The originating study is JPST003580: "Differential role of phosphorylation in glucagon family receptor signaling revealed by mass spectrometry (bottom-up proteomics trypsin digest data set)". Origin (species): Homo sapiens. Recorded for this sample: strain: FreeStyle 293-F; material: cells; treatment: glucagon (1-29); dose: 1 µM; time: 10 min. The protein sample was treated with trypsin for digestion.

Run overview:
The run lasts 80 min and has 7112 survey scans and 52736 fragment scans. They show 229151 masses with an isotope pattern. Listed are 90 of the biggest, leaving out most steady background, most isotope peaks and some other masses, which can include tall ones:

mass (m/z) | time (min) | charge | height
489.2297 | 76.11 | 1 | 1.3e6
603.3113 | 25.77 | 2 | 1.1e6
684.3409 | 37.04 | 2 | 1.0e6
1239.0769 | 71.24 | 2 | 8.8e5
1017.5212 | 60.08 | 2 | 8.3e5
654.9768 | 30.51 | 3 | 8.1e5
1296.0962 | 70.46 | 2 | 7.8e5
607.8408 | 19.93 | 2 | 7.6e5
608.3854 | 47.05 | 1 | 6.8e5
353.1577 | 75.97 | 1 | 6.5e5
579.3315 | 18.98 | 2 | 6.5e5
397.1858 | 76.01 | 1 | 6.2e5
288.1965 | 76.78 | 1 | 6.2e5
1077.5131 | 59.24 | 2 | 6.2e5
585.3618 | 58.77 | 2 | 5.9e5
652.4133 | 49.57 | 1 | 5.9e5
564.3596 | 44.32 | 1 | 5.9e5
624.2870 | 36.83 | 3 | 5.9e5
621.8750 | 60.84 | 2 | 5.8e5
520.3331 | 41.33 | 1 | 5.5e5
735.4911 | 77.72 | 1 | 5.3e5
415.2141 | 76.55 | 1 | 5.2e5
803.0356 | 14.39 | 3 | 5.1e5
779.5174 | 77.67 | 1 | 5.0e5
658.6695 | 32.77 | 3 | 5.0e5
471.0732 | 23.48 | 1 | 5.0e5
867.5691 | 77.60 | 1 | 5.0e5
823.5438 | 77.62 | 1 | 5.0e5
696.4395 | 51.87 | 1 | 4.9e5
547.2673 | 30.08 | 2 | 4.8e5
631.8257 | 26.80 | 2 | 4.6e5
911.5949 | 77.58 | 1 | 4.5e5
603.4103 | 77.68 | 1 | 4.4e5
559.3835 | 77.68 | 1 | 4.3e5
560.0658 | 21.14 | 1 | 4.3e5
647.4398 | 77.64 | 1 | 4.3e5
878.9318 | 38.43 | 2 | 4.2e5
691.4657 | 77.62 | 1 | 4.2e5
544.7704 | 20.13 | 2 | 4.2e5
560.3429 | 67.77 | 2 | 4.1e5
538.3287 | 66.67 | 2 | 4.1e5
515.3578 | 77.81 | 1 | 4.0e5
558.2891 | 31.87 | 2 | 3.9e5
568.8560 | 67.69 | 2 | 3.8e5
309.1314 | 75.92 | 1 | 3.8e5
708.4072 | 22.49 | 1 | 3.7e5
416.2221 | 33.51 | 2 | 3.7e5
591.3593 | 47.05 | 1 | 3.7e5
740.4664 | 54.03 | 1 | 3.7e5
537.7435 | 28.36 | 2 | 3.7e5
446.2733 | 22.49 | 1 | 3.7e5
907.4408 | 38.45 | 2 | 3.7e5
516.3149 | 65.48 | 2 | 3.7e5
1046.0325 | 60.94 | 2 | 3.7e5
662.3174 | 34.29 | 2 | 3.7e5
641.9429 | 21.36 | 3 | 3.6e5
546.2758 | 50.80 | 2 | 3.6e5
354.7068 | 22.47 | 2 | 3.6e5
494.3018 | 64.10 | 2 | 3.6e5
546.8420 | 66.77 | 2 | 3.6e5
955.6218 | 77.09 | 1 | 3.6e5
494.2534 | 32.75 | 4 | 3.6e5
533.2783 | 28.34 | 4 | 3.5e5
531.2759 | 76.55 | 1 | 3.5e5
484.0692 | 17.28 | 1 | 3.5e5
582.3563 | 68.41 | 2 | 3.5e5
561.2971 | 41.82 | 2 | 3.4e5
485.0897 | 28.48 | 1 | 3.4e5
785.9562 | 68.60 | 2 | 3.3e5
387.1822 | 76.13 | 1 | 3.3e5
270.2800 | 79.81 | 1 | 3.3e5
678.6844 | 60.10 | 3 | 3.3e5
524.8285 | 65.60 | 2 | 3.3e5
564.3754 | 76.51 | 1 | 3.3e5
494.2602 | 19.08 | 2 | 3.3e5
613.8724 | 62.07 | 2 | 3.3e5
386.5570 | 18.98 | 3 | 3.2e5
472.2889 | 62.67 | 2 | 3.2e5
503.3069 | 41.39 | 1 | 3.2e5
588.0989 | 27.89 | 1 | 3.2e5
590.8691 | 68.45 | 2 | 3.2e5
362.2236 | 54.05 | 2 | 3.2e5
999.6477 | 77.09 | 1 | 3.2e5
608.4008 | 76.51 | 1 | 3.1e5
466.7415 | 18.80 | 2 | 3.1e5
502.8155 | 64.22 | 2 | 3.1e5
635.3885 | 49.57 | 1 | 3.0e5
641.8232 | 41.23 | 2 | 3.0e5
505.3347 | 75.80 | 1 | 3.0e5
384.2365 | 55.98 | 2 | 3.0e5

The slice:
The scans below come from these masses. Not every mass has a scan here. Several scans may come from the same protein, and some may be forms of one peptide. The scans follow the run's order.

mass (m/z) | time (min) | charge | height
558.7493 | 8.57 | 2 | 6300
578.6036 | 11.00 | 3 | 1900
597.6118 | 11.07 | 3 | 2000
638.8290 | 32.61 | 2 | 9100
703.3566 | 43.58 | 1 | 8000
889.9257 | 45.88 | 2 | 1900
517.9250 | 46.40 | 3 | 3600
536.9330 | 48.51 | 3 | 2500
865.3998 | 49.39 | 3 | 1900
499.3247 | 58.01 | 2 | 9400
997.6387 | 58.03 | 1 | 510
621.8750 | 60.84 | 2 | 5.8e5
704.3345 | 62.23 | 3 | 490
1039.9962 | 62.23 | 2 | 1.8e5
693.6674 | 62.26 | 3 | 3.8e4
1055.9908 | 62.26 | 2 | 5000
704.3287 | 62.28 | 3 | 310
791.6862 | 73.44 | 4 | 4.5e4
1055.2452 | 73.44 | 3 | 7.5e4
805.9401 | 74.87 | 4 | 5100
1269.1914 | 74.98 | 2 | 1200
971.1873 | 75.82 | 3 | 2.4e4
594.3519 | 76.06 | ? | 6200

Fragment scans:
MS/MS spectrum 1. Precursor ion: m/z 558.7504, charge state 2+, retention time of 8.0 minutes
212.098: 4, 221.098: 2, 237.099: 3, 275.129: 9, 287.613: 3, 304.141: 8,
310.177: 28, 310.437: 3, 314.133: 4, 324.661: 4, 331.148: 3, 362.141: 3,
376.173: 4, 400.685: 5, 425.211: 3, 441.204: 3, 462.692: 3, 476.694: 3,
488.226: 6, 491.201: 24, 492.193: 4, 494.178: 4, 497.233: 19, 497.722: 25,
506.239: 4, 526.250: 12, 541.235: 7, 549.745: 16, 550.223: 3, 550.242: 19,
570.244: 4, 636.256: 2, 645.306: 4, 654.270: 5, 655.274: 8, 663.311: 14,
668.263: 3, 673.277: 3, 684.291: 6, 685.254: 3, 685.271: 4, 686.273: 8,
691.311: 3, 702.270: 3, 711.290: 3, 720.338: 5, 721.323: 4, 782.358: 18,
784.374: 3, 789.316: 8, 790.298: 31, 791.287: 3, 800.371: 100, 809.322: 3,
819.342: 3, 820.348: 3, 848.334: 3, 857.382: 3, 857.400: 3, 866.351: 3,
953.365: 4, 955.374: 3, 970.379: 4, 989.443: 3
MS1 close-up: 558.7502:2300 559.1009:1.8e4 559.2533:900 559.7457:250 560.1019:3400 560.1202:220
Ranking:
* [Carbamidomethyl]-QMHHTDYK - 0.70
* anything else - 0.30
Protein: Glucagon receptor (GCGR, P47871), if the peptide is right
Peak identities:
310.177 → y_2
526.250 → y_4
663.311 → y_5
800.371 → y_6
400.685 → y_6²⁺
970.379 → b_7
645.306 → y_5-H2O
782.358 → y_6-H2O
287.613 → b_4-NH3²⁺
789.316 → b_6-H2O
790.298 → b_6-NH3
953.365 → b_7-NH3
476.694 → b_7-H2O²⁺
549.745 → parent-H2O²⁺
550.242 → parent-NH3²⁺
376.173 → int(HHT)
491.201 → int(HHTD)

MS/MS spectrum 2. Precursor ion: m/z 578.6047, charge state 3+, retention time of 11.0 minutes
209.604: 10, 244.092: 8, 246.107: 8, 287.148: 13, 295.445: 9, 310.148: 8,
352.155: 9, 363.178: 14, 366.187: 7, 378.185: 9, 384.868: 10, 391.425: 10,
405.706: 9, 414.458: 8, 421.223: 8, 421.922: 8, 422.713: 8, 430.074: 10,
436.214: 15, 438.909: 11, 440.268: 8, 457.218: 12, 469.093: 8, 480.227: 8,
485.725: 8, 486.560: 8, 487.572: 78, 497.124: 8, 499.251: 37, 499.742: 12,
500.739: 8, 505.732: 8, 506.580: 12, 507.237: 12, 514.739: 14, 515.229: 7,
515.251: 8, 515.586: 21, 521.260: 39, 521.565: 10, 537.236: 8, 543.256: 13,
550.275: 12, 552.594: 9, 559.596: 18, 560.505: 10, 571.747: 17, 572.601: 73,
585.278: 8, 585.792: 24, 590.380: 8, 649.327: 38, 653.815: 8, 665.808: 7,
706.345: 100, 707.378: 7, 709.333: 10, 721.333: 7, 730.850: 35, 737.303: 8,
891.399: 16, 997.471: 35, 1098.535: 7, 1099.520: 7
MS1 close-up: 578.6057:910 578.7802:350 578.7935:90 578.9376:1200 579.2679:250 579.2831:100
Ranking:
* GDTPGHATPGHGGATSSAR - 0.99
Protein: Splicing factor 3B subunit 1 (SF3B1, O75533)
Peak identities:
521.260 → y_5
649.327 → y_7
706.345 → y_8
997.471 → y_11
499.251 → y_11²⁺
1098.535 → y_12
585.278 → y_13²⁺
653.815 → y_14²⁺
730.850 → y_16²⁺
487.572 → y_16³⁺
559.596 → y_18³⁺
891.399 → b_10
514.739 → b_11²⁺
571.747 → b_13²⁺
505.732 → b_11-H2O²⁺
246.107 → a_3
572.601 → parent-H2O³⁺
310.148 → int(HAT)
363.178 → int(PGHA)

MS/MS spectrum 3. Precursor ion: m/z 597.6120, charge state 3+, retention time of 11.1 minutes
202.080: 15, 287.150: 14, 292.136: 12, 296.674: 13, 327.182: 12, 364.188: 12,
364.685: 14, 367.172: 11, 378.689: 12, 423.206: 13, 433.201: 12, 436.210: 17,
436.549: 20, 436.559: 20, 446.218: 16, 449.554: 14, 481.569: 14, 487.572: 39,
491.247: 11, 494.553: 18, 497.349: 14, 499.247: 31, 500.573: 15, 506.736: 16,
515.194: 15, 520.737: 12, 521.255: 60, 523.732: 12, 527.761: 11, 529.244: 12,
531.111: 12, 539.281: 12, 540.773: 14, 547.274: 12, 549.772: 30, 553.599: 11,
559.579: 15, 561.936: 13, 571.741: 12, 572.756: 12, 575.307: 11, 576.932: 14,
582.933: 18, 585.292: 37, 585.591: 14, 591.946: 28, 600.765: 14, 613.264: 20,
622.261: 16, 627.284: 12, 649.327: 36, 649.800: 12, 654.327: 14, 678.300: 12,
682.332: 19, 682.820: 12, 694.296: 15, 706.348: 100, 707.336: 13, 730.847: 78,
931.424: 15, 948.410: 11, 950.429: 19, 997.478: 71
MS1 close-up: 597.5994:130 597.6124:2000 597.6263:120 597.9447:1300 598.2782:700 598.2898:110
Ranking:
* [Carbamidomethyl]-GDTPGHATPGHGGATSSAR - 0.35
* anything else - 0.65
Protein: Splicing factor 3B subunit 1 (SF3B1, O75533), if the peptide is right
Peak identities:
649.327 → y_7
706.348 → y_8
997.478 → y_11
499.247 → y_11²⁺
549.772 → y_12²⁺
585.292 → y_13²⁺
682.332 → y_15²⁺
730.847 → y_16²⁺
487.572 → y_16³⁺
521.255 → y_17³⁺
622.261 → b_6
948.410 → b_10
571.741 → b_12²⁺
540.773 → y_12-H2O²⁺
202.080 → a_2
591.946 → parent-NH3³⁺
367.172 → int(GHAT)

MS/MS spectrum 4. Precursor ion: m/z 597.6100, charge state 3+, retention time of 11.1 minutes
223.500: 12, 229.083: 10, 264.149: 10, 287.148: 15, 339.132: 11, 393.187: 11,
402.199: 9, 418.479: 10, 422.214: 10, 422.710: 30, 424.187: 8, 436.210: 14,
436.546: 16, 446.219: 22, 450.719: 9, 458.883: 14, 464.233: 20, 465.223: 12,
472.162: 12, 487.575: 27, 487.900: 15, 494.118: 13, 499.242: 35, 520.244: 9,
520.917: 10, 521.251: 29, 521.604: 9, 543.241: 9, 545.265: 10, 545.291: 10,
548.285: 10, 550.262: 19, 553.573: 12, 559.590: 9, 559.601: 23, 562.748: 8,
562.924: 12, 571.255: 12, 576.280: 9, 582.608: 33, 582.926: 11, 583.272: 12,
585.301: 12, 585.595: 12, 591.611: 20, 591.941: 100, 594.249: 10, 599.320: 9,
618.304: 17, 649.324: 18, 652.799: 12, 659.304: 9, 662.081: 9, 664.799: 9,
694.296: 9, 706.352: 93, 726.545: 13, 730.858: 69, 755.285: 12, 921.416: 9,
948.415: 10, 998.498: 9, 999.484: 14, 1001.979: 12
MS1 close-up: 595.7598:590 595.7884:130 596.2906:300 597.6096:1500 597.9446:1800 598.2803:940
Ranking:
* [Carbamidomethyl]-GDTPGHATPGHGGATSSAR - 0.35
* anything else - 0.65
Protein: Splicing factor 3B subunit 1 (SF3B1, O75533), if the peptide is right
Peak identities:
649.324 → y_7
706.352 → y_8
422.214 → y_9²⁺
450.719 → y_10²⁺
499.242 → y_11²⁺
730.858 → y_16²⁺
487.575 → y_16³⁺
521.251 → y_17³⁺
948.415 → b_10
543.241 → b_11²⁺
576.280 → y_13-H2O²⁺
562.748 → b_12-H2O²⁺
591.611 → parent-H2O³⁺
591.941 → parent-NH3³⁺
393.187 → int(TPGH)

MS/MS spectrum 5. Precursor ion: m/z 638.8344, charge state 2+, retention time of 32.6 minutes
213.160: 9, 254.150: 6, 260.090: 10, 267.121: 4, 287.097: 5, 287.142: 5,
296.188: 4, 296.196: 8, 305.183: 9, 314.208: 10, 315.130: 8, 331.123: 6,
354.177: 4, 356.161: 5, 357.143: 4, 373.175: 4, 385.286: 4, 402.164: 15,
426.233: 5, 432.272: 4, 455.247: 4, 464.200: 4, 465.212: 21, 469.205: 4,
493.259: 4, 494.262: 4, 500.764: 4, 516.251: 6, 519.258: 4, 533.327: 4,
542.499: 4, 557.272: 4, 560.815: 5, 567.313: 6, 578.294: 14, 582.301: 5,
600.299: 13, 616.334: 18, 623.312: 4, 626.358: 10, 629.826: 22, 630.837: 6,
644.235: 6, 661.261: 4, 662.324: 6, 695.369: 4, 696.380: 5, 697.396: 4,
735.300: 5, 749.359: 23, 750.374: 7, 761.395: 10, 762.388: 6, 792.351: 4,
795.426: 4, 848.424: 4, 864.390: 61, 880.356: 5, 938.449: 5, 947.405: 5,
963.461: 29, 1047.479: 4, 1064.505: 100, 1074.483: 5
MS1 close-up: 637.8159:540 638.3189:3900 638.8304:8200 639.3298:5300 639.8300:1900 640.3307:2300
Ranking:
* VITVDGNIC[Carbamidomethyl]TGK - 0.99
Protein: NADH dehydrogenase [ubiquinone] 1 alpha subcomplex subunit 10, mitochondrial (NDUFA10, O95299)
Peak identities:
305.183 → y_3
465.212 → y_4
578.294 → y_5
749.359 → y_7
864.390 → y_8
963.461 → y_9
1064.505 → y_10
213.160 → b_2
314.208 → b_3
1047.479 → y_10-NH3
296.196 → b_3-H2O
567.313 → b_6-H2O
795.426 → b_8-NH3
629.826 → parent-H2O²⁺
287.097 → int(DGN)
373.175 → int(TVDG)

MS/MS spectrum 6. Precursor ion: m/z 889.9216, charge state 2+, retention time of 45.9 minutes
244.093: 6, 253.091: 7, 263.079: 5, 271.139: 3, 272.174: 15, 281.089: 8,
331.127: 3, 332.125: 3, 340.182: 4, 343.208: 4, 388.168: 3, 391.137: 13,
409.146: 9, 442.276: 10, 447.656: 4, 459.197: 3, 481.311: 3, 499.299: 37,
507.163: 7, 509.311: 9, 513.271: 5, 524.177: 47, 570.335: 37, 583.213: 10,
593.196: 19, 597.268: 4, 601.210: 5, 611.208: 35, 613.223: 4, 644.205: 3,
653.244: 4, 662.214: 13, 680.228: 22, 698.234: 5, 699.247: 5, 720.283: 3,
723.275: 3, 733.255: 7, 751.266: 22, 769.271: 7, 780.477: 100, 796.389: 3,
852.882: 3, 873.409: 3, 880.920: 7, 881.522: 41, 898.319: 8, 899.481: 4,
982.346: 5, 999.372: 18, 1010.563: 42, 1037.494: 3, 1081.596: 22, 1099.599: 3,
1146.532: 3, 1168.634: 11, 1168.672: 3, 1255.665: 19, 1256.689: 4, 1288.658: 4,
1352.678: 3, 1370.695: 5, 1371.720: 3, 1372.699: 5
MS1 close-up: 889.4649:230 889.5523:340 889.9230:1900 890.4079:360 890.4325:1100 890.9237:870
Ranking: unassigned

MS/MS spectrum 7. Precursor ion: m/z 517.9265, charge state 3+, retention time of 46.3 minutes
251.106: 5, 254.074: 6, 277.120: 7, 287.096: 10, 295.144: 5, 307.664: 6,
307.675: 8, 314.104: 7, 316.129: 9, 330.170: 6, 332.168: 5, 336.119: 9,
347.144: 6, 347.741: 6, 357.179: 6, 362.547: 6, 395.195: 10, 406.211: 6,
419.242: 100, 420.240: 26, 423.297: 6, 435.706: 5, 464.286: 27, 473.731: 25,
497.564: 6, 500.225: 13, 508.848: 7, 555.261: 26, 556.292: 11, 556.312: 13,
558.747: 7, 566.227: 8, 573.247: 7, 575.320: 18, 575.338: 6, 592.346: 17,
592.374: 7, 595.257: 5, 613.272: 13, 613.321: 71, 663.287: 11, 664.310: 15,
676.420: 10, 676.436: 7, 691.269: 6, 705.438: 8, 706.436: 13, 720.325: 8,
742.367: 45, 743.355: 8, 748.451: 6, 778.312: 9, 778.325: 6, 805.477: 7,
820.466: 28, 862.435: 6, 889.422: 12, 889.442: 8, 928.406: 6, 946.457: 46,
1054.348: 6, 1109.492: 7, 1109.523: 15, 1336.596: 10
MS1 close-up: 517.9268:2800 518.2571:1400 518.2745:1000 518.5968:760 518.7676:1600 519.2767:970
Ranking:
* ILTDYGFEGHPFR - 0.99
Protein: NADH dehydrogenase [ubiquinone] iron-sulfur protein 3, mitochondrial (NDUFS3, O75489)
Peak identities:
419.242 → y_3
556.292 → y_4
613.321 → y_5
742.367 → y_6
889.422 → y_7
946.457 → y_8
473.731 → y_8²⁺
1109.523 → y_9
555.261 → y_9²⁺
663.287 → y_11²⁺
277.120 → int(FE)
336.119 → int(DYG)

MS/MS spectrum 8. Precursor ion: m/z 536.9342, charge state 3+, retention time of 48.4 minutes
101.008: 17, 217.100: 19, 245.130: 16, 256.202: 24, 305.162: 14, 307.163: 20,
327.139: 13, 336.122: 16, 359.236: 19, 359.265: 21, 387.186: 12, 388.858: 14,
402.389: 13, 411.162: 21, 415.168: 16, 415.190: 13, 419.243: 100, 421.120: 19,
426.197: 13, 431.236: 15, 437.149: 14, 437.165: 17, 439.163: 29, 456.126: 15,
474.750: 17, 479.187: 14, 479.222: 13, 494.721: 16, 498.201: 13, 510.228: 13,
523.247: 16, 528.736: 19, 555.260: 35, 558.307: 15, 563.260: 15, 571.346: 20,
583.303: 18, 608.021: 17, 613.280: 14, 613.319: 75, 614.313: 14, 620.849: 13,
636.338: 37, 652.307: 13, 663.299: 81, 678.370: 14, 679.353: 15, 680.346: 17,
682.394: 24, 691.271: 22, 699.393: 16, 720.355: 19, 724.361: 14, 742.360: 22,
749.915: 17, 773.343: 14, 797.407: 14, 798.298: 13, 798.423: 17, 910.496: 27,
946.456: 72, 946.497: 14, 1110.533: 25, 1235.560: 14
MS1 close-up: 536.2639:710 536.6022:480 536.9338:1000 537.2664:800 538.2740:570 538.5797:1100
Relative to scan 7, the neutral mass is about 57.02 Da heavier. Shared peaks include scan 7's y_3, y_5, y_6, y_8, y_9²⁺ and y_11²⁺.
Ranking:
* [Carbamidomethyl]-ILTDYGFEGHPFR - 0.75
* anything else - 0.25
Protein: NADH dehydrogenase [ubiquinone] iron-sulfur protein 3, mitochondrial (NDUFS3, O75489), if the peptide is right
Peak identities:
419.243 → y_3
613.319 → y_5
307.163 → y_5²⁺
742.360 → y_6
946.456 → y_8
555.260 → y_9²⁺
663.299 → y_11²⁺
720.355 → b_6
305.162 → y_2-NH3
256.202 → a_2
437.165 → int(TDYG)

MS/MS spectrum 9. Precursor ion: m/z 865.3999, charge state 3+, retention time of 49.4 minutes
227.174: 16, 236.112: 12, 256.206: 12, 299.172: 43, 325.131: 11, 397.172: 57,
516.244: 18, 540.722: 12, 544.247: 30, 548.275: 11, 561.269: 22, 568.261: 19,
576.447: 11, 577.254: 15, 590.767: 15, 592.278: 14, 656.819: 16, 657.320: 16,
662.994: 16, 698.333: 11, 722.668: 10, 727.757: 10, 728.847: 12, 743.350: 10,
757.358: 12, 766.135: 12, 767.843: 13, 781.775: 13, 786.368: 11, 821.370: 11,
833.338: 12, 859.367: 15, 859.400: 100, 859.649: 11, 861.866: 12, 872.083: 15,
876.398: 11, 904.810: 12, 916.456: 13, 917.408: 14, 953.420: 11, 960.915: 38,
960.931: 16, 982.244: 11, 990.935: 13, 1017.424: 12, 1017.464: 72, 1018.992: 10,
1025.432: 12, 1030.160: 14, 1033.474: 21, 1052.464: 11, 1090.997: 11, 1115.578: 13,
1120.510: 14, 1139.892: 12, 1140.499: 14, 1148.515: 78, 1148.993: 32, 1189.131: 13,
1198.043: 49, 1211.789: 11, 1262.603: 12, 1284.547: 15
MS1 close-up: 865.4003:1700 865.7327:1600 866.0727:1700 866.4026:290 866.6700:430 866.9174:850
Ranking:
* QAVDFLSNEGHIYSTVDDDH[Carbamidomethyl]FK - 0.25
* QAVDFLSNEGHIYSTVD[Carbamidomethyl]DDHFK - 0.05
* QAVDFLSNEGHIYSTVDD[Carbamidomethyl]DHFK - 0.05
* QAVDFLSNEGHIYSTVDDD[Carbamidomethyl]HFK - 0.05
* anything else - 0.60
Protein: Replication protein A 32 kDa subunit (RPA2, P15927), if the peptide is right
Peak identities for the first candidate:
833.338 → y_6
1033.474 → y_8
1120.510 → y_9
917.408 → y_15²⁺
960.915 → y_16²⁺
1017.464 → y_17²⁺
1090.997 → y_18²⁺
1148.515 → y_19²⁺
1198.043 → y_20²⁺
299.172 → b_3
561.269 → b_5
397.172 → b_4-NH3
544.247 → b_5-NH3
657.320 → b_6-NH3
590.767 → b_11-H2O²⁺
728.847 → b_13-H2O²⁺
859.400 → parent-H2O³⁺

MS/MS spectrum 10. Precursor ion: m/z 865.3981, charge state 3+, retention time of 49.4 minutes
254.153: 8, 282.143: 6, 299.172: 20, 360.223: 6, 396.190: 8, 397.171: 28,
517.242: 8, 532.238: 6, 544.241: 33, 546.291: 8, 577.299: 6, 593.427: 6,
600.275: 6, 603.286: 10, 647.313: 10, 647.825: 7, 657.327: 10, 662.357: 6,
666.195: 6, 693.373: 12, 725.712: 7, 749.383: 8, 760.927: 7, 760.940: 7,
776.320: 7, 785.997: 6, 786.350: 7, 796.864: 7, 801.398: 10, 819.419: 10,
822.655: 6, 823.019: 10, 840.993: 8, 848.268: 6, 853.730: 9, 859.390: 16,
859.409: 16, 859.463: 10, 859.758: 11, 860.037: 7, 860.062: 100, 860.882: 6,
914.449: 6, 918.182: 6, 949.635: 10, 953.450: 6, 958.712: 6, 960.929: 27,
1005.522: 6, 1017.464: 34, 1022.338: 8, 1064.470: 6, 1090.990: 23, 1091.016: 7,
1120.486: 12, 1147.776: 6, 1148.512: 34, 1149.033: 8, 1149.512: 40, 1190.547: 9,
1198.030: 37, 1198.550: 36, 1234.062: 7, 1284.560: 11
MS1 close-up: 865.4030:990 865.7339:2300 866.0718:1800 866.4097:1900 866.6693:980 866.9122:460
Ranking:
* QAVDFLSNEGHIYSTVDDDH[Carbamidomethyl]FK - 0.30
* QAVDFLSNEGHIYSTVDDD[Carbamidomethyl]HFK - 0.05
* anything else - 0.65
Protein: Replication protein A 32 kDa subunit (RPA2, P15927), if the peptide is right
Peak identities for the first candidate:
603.286 → y_4
517.242 → y_8²⁺
1120.486 → y_9
960.929 → y_16²⁺
1017.464 → y_17²⁺
1090.990 → y_18²⁺
1148.512 → y_19²⁺
1198.030 → y_20²⁺
299.172 → b_3
1198.550 → b_11
282.143 → b_3-NH3
396.190 → b_4-H2O
397.171 → b_4-NH3
544.241 → b_5-NH3
657.327 → b_6-NH3
647.313 → b_12-H2O²⁺
859.390 → parent-H2O³⁺

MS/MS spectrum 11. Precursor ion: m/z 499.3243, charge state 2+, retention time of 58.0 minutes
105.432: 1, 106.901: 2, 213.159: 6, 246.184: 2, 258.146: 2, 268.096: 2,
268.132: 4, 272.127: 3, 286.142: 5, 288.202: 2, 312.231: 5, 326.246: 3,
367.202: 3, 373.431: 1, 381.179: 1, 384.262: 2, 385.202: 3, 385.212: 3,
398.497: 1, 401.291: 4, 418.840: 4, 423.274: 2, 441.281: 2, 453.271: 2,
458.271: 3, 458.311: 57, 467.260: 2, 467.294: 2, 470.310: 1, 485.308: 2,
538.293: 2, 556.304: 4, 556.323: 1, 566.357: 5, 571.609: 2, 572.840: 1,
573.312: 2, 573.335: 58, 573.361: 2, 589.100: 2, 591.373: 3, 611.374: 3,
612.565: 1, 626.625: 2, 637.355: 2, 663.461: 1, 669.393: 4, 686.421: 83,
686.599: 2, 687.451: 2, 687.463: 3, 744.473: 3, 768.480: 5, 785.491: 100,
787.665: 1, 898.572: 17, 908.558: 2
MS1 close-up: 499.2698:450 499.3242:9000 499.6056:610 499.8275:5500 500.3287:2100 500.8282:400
Ranking:
* VLVIDGLLR - 0.99
Protein: Glucagon receptor (GCGR, P47871)
Peak identities:
288.202 → y_2
401.291 → y_3
458.311 → y_4
573.335 → y_5
686.421 → y_6
785.491 → y_7
898.572 → y_8
213.159 → b_2
312.231 → b_3
384.262 → y_3-NH3
441.281 → y_4-NH3
556.304 → y_5-NH3
669.393 → y_6-NH3
286.142 → int(IDG)
326.246 → int(LVI)
385.212 → int(VIDG)

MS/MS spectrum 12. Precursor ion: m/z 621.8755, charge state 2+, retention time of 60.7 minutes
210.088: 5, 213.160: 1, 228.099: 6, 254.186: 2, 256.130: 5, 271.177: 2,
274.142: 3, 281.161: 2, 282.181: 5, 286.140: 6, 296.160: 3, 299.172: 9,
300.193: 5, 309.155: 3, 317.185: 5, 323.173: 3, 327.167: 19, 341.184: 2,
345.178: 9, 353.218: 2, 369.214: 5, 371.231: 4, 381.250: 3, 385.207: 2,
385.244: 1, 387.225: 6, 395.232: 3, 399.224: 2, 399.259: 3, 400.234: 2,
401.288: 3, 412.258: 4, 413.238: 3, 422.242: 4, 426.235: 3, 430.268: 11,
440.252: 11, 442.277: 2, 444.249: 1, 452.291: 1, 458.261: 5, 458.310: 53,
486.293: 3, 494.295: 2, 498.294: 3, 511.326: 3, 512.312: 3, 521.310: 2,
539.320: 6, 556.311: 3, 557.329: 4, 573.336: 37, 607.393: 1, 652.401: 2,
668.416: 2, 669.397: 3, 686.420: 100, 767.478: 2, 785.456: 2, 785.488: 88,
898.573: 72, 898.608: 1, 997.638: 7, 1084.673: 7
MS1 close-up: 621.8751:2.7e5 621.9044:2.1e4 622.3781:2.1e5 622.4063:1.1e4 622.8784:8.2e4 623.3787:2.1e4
Against scan 11, the neutral mass is about 245.10 Da heavier. The peaks in common include scan 11's y_3, y_4, y_5, y_6, y_7 and y_8. Shifted by that mass: scan 11's b_2 to 458.261 (b_5 here), b_3 to 557.329 (b_6 here).
Ranking:
* ASSVLVIDGLLR - 0.99
Protein: Glucagon receptor (GCGR, P47871)
Peak identities:
401.288 → y_3
458.310 → y_4
573.336 → y_5
686.420 → y_6
785.488 → y_7
898.573 → y_8
997.638 → y_9
1084.673 → y_10
345.178 → b_4
458.261 → b_5
557.329 → b_6
271.177 → y_2-NH3
556.311 → y_5-NH3
668.416 → y_6-H2O
669.397 → y_6-NH3
767.478 → y_7-H2O
228.099 → b_3-H2O
327.167 → b_4-H2O
440.252 → b_5-H2O
539.320 → b_6-H2O
652.401 → b_7-H2O
317.185 → a_4
430.268 → a_5
213.160 → int(VL)
256.130 → int(SSV-H2O)
274.142 → int(SSV)
282.181 → int(SVL-H2O)
286.140 → int(IDG)
300.193 → int(SVL)
385.207 → int(VIDG)
387.225 → int(SSVL)
399.224 → int(IDGL)
399.259 → int(SVLV)

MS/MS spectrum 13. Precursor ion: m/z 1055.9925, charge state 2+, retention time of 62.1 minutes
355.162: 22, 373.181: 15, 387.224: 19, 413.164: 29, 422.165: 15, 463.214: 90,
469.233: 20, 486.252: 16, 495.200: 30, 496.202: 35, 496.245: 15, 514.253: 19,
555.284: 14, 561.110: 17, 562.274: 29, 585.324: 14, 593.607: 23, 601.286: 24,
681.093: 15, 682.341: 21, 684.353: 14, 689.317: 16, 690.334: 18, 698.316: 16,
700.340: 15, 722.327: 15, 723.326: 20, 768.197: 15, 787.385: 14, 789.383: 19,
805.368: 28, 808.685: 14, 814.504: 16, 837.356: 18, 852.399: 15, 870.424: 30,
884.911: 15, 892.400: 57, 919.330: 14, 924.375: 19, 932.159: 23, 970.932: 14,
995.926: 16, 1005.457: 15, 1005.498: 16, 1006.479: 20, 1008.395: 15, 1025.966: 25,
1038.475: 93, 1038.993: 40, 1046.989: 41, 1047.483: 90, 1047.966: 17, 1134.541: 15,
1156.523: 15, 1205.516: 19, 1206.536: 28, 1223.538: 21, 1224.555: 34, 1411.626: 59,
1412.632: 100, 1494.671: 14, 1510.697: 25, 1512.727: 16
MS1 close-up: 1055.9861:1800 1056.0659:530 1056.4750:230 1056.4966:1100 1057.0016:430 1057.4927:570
Ranking:
* IGDDLSVSTW[Dioxidation]LSDGAVAGC[Carbamidomethyl]R - 0.90
Protein: Glucagon receptor (GCGR, P47871)
Peak identities:
463.214 → y_4
562.274 → y_5
690.334 → y_7
805.368 → y_8
892.400 → y_9
1005.498 → y_10
1223.538 → y_11
1411.626 → y_13
1510.697 → y_14
970.932 → y_18²⁺
514.253 → b_5
601.286 → b_6
700.340 → b_7
787.385 → b_8
1205.516 → y_11-H2O
1206.536 → y_11-NH3
496.245 → b_5-H2O
682.341 → b_7-H2O
870.424 → b_9-H2O
1046.989 → parent-H2O²⁺
1047.483 → parent-NH3²⁺
387.224 → int(LSVS)
1412.632 → y_13 M+1

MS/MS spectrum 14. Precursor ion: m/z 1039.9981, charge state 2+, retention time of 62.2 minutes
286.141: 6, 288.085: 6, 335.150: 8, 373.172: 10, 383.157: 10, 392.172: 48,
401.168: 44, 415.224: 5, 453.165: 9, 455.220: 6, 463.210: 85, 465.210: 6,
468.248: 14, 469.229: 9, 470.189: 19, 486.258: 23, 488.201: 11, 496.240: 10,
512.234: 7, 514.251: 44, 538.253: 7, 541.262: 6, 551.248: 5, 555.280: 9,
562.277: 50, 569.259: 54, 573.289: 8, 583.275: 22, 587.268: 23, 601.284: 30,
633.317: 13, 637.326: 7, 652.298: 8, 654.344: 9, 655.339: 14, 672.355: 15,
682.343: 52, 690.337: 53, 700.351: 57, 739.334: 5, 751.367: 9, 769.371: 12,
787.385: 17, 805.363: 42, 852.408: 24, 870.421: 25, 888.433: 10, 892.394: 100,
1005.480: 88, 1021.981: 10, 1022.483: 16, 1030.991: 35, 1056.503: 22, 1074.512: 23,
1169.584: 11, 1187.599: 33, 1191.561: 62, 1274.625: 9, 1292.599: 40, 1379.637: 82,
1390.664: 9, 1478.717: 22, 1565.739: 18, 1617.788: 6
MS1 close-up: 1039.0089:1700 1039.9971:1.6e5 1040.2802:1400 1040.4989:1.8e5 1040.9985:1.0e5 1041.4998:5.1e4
Compared with scan 13, this peptide measures about 31.99 Da lighter. Recurring here: that scan's b_7, b_8, y_4, y_5, y_7, y_8, y_9 and y_10. Moved by the same mass: that scan's y_11 to 1191.561, y_13 to 1379.637, y_14 to 1478.717.
Ranking:
* IGDDLSVSTWLSDGAVAGC[Carbamidomethyl]R - 0.99
Protein: Glucagon receptor (GCGR, P47871)
Peak identities:
335.150 → y_2
392.172 → y_3
463.210 → y_4
562.277 → y_5
633.317 → y_6
690.337 → y_7
805.363 → y_8
892.394 → y_9
1005.480 → y_10
1191.561 → y_11
1292.599 → y_12
1379.637 → y_13
1478.717 → y_14
1565.739 → y_15
286.141 → b_3
401.168 → b_4
514.251 → b_5
601.284 → b_6
700.351 → b_7
787.385 → b_8
888.433 → b_9
1074.512 → b_10
1187.599 → b_11
1274.625 → b_12
383.157 → b_4-H2O
496.240 → b_5-H2O
583.275 → b_6-H2O
682.343 → b_7-H2O
769.371 → b_8-H2O
870.421 → b_9-H2O
1056.503 → b_10-H2O
1169.584 → b_11-H2O
373.172 → a_4
486.258 → a_5
573.289 → a_6
672.355 → a_7
1030.991 → parent-H2O²⁺
288.085 → int(GDD)

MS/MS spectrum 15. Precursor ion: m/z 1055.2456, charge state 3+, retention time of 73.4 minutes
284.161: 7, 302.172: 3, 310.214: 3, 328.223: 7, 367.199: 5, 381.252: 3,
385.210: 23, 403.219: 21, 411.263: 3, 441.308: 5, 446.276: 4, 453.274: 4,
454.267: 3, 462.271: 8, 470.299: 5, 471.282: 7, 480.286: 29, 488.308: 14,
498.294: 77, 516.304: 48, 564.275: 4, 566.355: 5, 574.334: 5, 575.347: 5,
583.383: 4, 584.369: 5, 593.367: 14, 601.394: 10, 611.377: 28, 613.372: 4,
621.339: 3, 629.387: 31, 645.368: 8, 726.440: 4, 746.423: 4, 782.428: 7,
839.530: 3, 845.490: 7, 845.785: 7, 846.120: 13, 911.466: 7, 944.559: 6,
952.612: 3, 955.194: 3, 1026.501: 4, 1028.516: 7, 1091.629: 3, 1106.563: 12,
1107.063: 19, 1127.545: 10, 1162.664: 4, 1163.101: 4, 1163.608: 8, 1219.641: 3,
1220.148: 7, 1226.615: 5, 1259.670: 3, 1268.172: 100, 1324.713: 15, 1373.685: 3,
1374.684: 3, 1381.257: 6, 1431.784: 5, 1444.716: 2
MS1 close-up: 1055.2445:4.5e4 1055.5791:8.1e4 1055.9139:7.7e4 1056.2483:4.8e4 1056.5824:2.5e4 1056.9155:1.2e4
Ranking:
* STLTLIPLLGVHEVVFAFVTDEHAQGTLR - 0.99
Protein: Glucagon receptor (GCGR, P47871)
Peak identities:
446.276 → y_4
574.334 → y_5
645.368 → y_6
782.428 → y_7
911.466 → y_8
1026.501 → y_9
1127.545 → y_10
564.275 → y_10²⁺
1226.615 → y_11
1373.685 → y_12
1444.716 → y_13
1028.516 → y_18²⁺
1106.563 → y_20²⁺
1163.101 → y_21²⁺
1219.641 → y_22²⁺
1268.172 → y_23²⁺
1324.713 → y_24²⁺
1381.257 → y_25²⁺
1431.784 → y_26²⁺
302.172 → b_3
403.219 → b_4
516.304 → b_5
629.387 → b_6
726.440 → b_7
839.530 → b_8
952.612 → b_9
1259.670 → y_23-NH3²⁺
284.161 → b_3-H2O
385.210 → b_4-H2O
498.294 → b_5-H2O
611.377 → b_6-H2O
488.308 → a_5
601.394 → a_6
310.214 → int(LTL-H2O)
328.223 → int(LTL)
381.252 → int(PLLG)
441.308 → int(LTLI)
1107.063 → y_20²⁺ M+1
1163.608 → y_21²⁺ M+1
1220.148 → y_22²⁺ M+1
1374.684 → y_12 M+1

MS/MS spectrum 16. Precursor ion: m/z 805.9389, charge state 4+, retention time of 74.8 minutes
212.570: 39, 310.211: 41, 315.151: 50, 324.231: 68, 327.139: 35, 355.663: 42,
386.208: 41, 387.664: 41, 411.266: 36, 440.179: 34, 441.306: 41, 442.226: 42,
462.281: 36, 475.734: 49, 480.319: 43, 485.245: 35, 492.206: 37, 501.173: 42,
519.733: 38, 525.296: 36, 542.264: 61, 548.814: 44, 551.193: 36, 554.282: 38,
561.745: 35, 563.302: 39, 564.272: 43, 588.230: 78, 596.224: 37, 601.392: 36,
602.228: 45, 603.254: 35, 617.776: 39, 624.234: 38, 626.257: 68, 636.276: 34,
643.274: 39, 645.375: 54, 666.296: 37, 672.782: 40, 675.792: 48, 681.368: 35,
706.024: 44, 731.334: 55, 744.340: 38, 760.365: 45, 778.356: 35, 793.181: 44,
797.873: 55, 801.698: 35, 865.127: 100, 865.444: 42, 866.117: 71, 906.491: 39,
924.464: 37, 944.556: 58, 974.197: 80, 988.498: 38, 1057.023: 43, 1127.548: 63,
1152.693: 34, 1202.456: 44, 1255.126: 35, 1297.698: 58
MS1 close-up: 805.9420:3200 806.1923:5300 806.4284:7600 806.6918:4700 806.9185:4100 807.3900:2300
Ranking: none found

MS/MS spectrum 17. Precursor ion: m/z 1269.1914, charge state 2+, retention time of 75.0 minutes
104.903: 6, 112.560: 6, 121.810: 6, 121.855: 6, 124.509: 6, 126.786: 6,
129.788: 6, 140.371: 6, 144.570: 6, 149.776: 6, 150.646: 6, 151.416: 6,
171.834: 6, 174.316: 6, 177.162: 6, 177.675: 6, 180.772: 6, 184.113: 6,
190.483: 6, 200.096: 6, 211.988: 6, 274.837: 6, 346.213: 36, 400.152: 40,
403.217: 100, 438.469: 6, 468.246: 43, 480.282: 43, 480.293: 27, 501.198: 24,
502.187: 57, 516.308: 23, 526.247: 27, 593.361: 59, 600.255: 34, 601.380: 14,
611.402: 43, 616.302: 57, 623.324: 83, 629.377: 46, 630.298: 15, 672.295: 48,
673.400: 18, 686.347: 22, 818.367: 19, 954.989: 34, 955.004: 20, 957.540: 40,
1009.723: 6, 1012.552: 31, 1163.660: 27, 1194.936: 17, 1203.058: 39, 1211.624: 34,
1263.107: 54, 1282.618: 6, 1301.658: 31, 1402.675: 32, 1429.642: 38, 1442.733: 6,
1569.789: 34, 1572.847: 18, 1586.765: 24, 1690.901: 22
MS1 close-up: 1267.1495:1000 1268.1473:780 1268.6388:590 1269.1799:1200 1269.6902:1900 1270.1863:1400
Ranking: no reliable match

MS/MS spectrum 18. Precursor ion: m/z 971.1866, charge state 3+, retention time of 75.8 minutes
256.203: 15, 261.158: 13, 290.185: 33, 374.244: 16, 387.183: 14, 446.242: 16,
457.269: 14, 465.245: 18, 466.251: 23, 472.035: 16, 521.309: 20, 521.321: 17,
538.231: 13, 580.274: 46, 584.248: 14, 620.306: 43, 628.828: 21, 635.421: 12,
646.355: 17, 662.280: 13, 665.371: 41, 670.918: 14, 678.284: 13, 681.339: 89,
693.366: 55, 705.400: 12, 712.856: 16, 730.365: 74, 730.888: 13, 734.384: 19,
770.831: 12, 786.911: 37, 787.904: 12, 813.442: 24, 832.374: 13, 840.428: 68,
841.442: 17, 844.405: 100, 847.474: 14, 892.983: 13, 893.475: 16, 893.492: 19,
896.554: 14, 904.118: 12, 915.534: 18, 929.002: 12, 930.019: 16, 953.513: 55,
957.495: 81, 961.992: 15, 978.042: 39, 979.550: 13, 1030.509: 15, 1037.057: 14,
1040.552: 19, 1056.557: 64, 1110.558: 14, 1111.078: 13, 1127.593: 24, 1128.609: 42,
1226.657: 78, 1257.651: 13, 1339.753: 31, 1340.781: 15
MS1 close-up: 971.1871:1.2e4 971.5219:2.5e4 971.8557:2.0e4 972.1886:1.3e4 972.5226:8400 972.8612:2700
Ranking:
* [Carbamidomethyl]-LFFDLFLSSFQGLLVAVLYC[Carbamidomethyl]FLNK - 0.70
* anything else - 0.30
Protein: Glucagon receptor (GCGR, P47871), if the peptide is right
Peak identities:
261.158 → y_2
374.244 → y_3
521.309 → y_4
681.339 → y_5
844.405 → y_6
957.495 → y_7
1056.557 → y_8
1226.657 → y_10
1339.753 → y_11
892.983 → y_15²⁺
465.245 → b_3
580.274 → b_4
693.366 → b_5
840.428 → b_6
953.513 → b_7
1040.552 → b_8
1127.593 → b_9
1110.558 → y_9-NH3
290.185 → a_2
665.371 → a_5
446.242 → int(FQGL)
893.492 → y_15²⁺ M+1

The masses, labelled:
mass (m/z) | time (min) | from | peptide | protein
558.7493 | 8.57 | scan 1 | [Carbamidomethyl]-QMHHTDYK (uncertain) | GCGR, if the peptide is right
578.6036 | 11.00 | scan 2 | GDTPGHATPGHGGATSSAR | SF3B1
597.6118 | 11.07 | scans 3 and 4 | [Carbamidomethyl]-GDTPGHATPGHGGATSSAR (only a guess) | SF3B1, if the peptide is right
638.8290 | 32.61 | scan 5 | VITVDGNIC[Carbamidomethyl]TGK | NDUFA10
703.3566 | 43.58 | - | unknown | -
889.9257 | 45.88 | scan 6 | unknown | -
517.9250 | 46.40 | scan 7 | ILTDYGFEGHPFR | NDUFS3
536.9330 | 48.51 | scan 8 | [Carbamidomethyl]-ILTDYGFEGHPFR (uncertain) | NDUFS3, if the peptide is right
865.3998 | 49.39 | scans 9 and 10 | QAVDFLSNEGHIYSTVDDDH[Carbamidomethyl]FK (only a guess) | RPA2, if the peptide is right
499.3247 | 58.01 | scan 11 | VLVIDGLLR | GCGR
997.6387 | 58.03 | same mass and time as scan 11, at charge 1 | VLVIDGLLR | GCGR
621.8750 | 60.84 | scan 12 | ASSVLVIDGLLR | GCGR
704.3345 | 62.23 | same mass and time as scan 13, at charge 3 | IGDDLSVSTW[Dioxidation]LSDGAVAGC[Carbamidomethyl]R | GCGR
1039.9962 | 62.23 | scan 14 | IGDDLSVSTWLSDGAVAGC[Carbamidomethyl]R | GCGR
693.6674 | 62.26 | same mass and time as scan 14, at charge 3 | IGDDLSVSTWLSDGAVAGC[Carbamidomethyl]R | GCGR
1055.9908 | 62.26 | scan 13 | IGDDLSVSTW[Dioxidation]LSDGAVAGC[Carbamidomethyl]R | GCGR
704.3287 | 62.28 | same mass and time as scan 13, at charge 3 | IGDDLSVSTW[Dioxidation]LSDGAVAGC[Carbamidomethyl]R | GCGR
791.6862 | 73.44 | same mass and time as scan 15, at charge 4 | STLTLIPLLGVHEVVFAFVTDEHAQGTLR | GCGR
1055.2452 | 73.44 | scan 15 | STLTLIPLLGVHEVVFAFVTDEHAQGTLR | GCGR
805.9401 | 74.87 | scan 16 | unknown | -
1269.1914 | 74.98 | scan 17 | unknown | -
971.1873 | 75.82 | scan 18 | [Carbamidomethyl]-LFFDLFLSSFQGLLVAVLYC[Carbamidomethyl]FLNK (uncertain) | GCGR, if the peptide is right
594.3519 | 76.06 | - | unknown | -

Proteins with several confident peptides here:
- Scans 11, 12, 13, 14 and 15: 4 peptides of Glucagon receptor (GCGR, P47871). These scans cover residues 188-199, 206-225 and 350-378 of its 477 residues. Scans 1 and 18 may belong here too.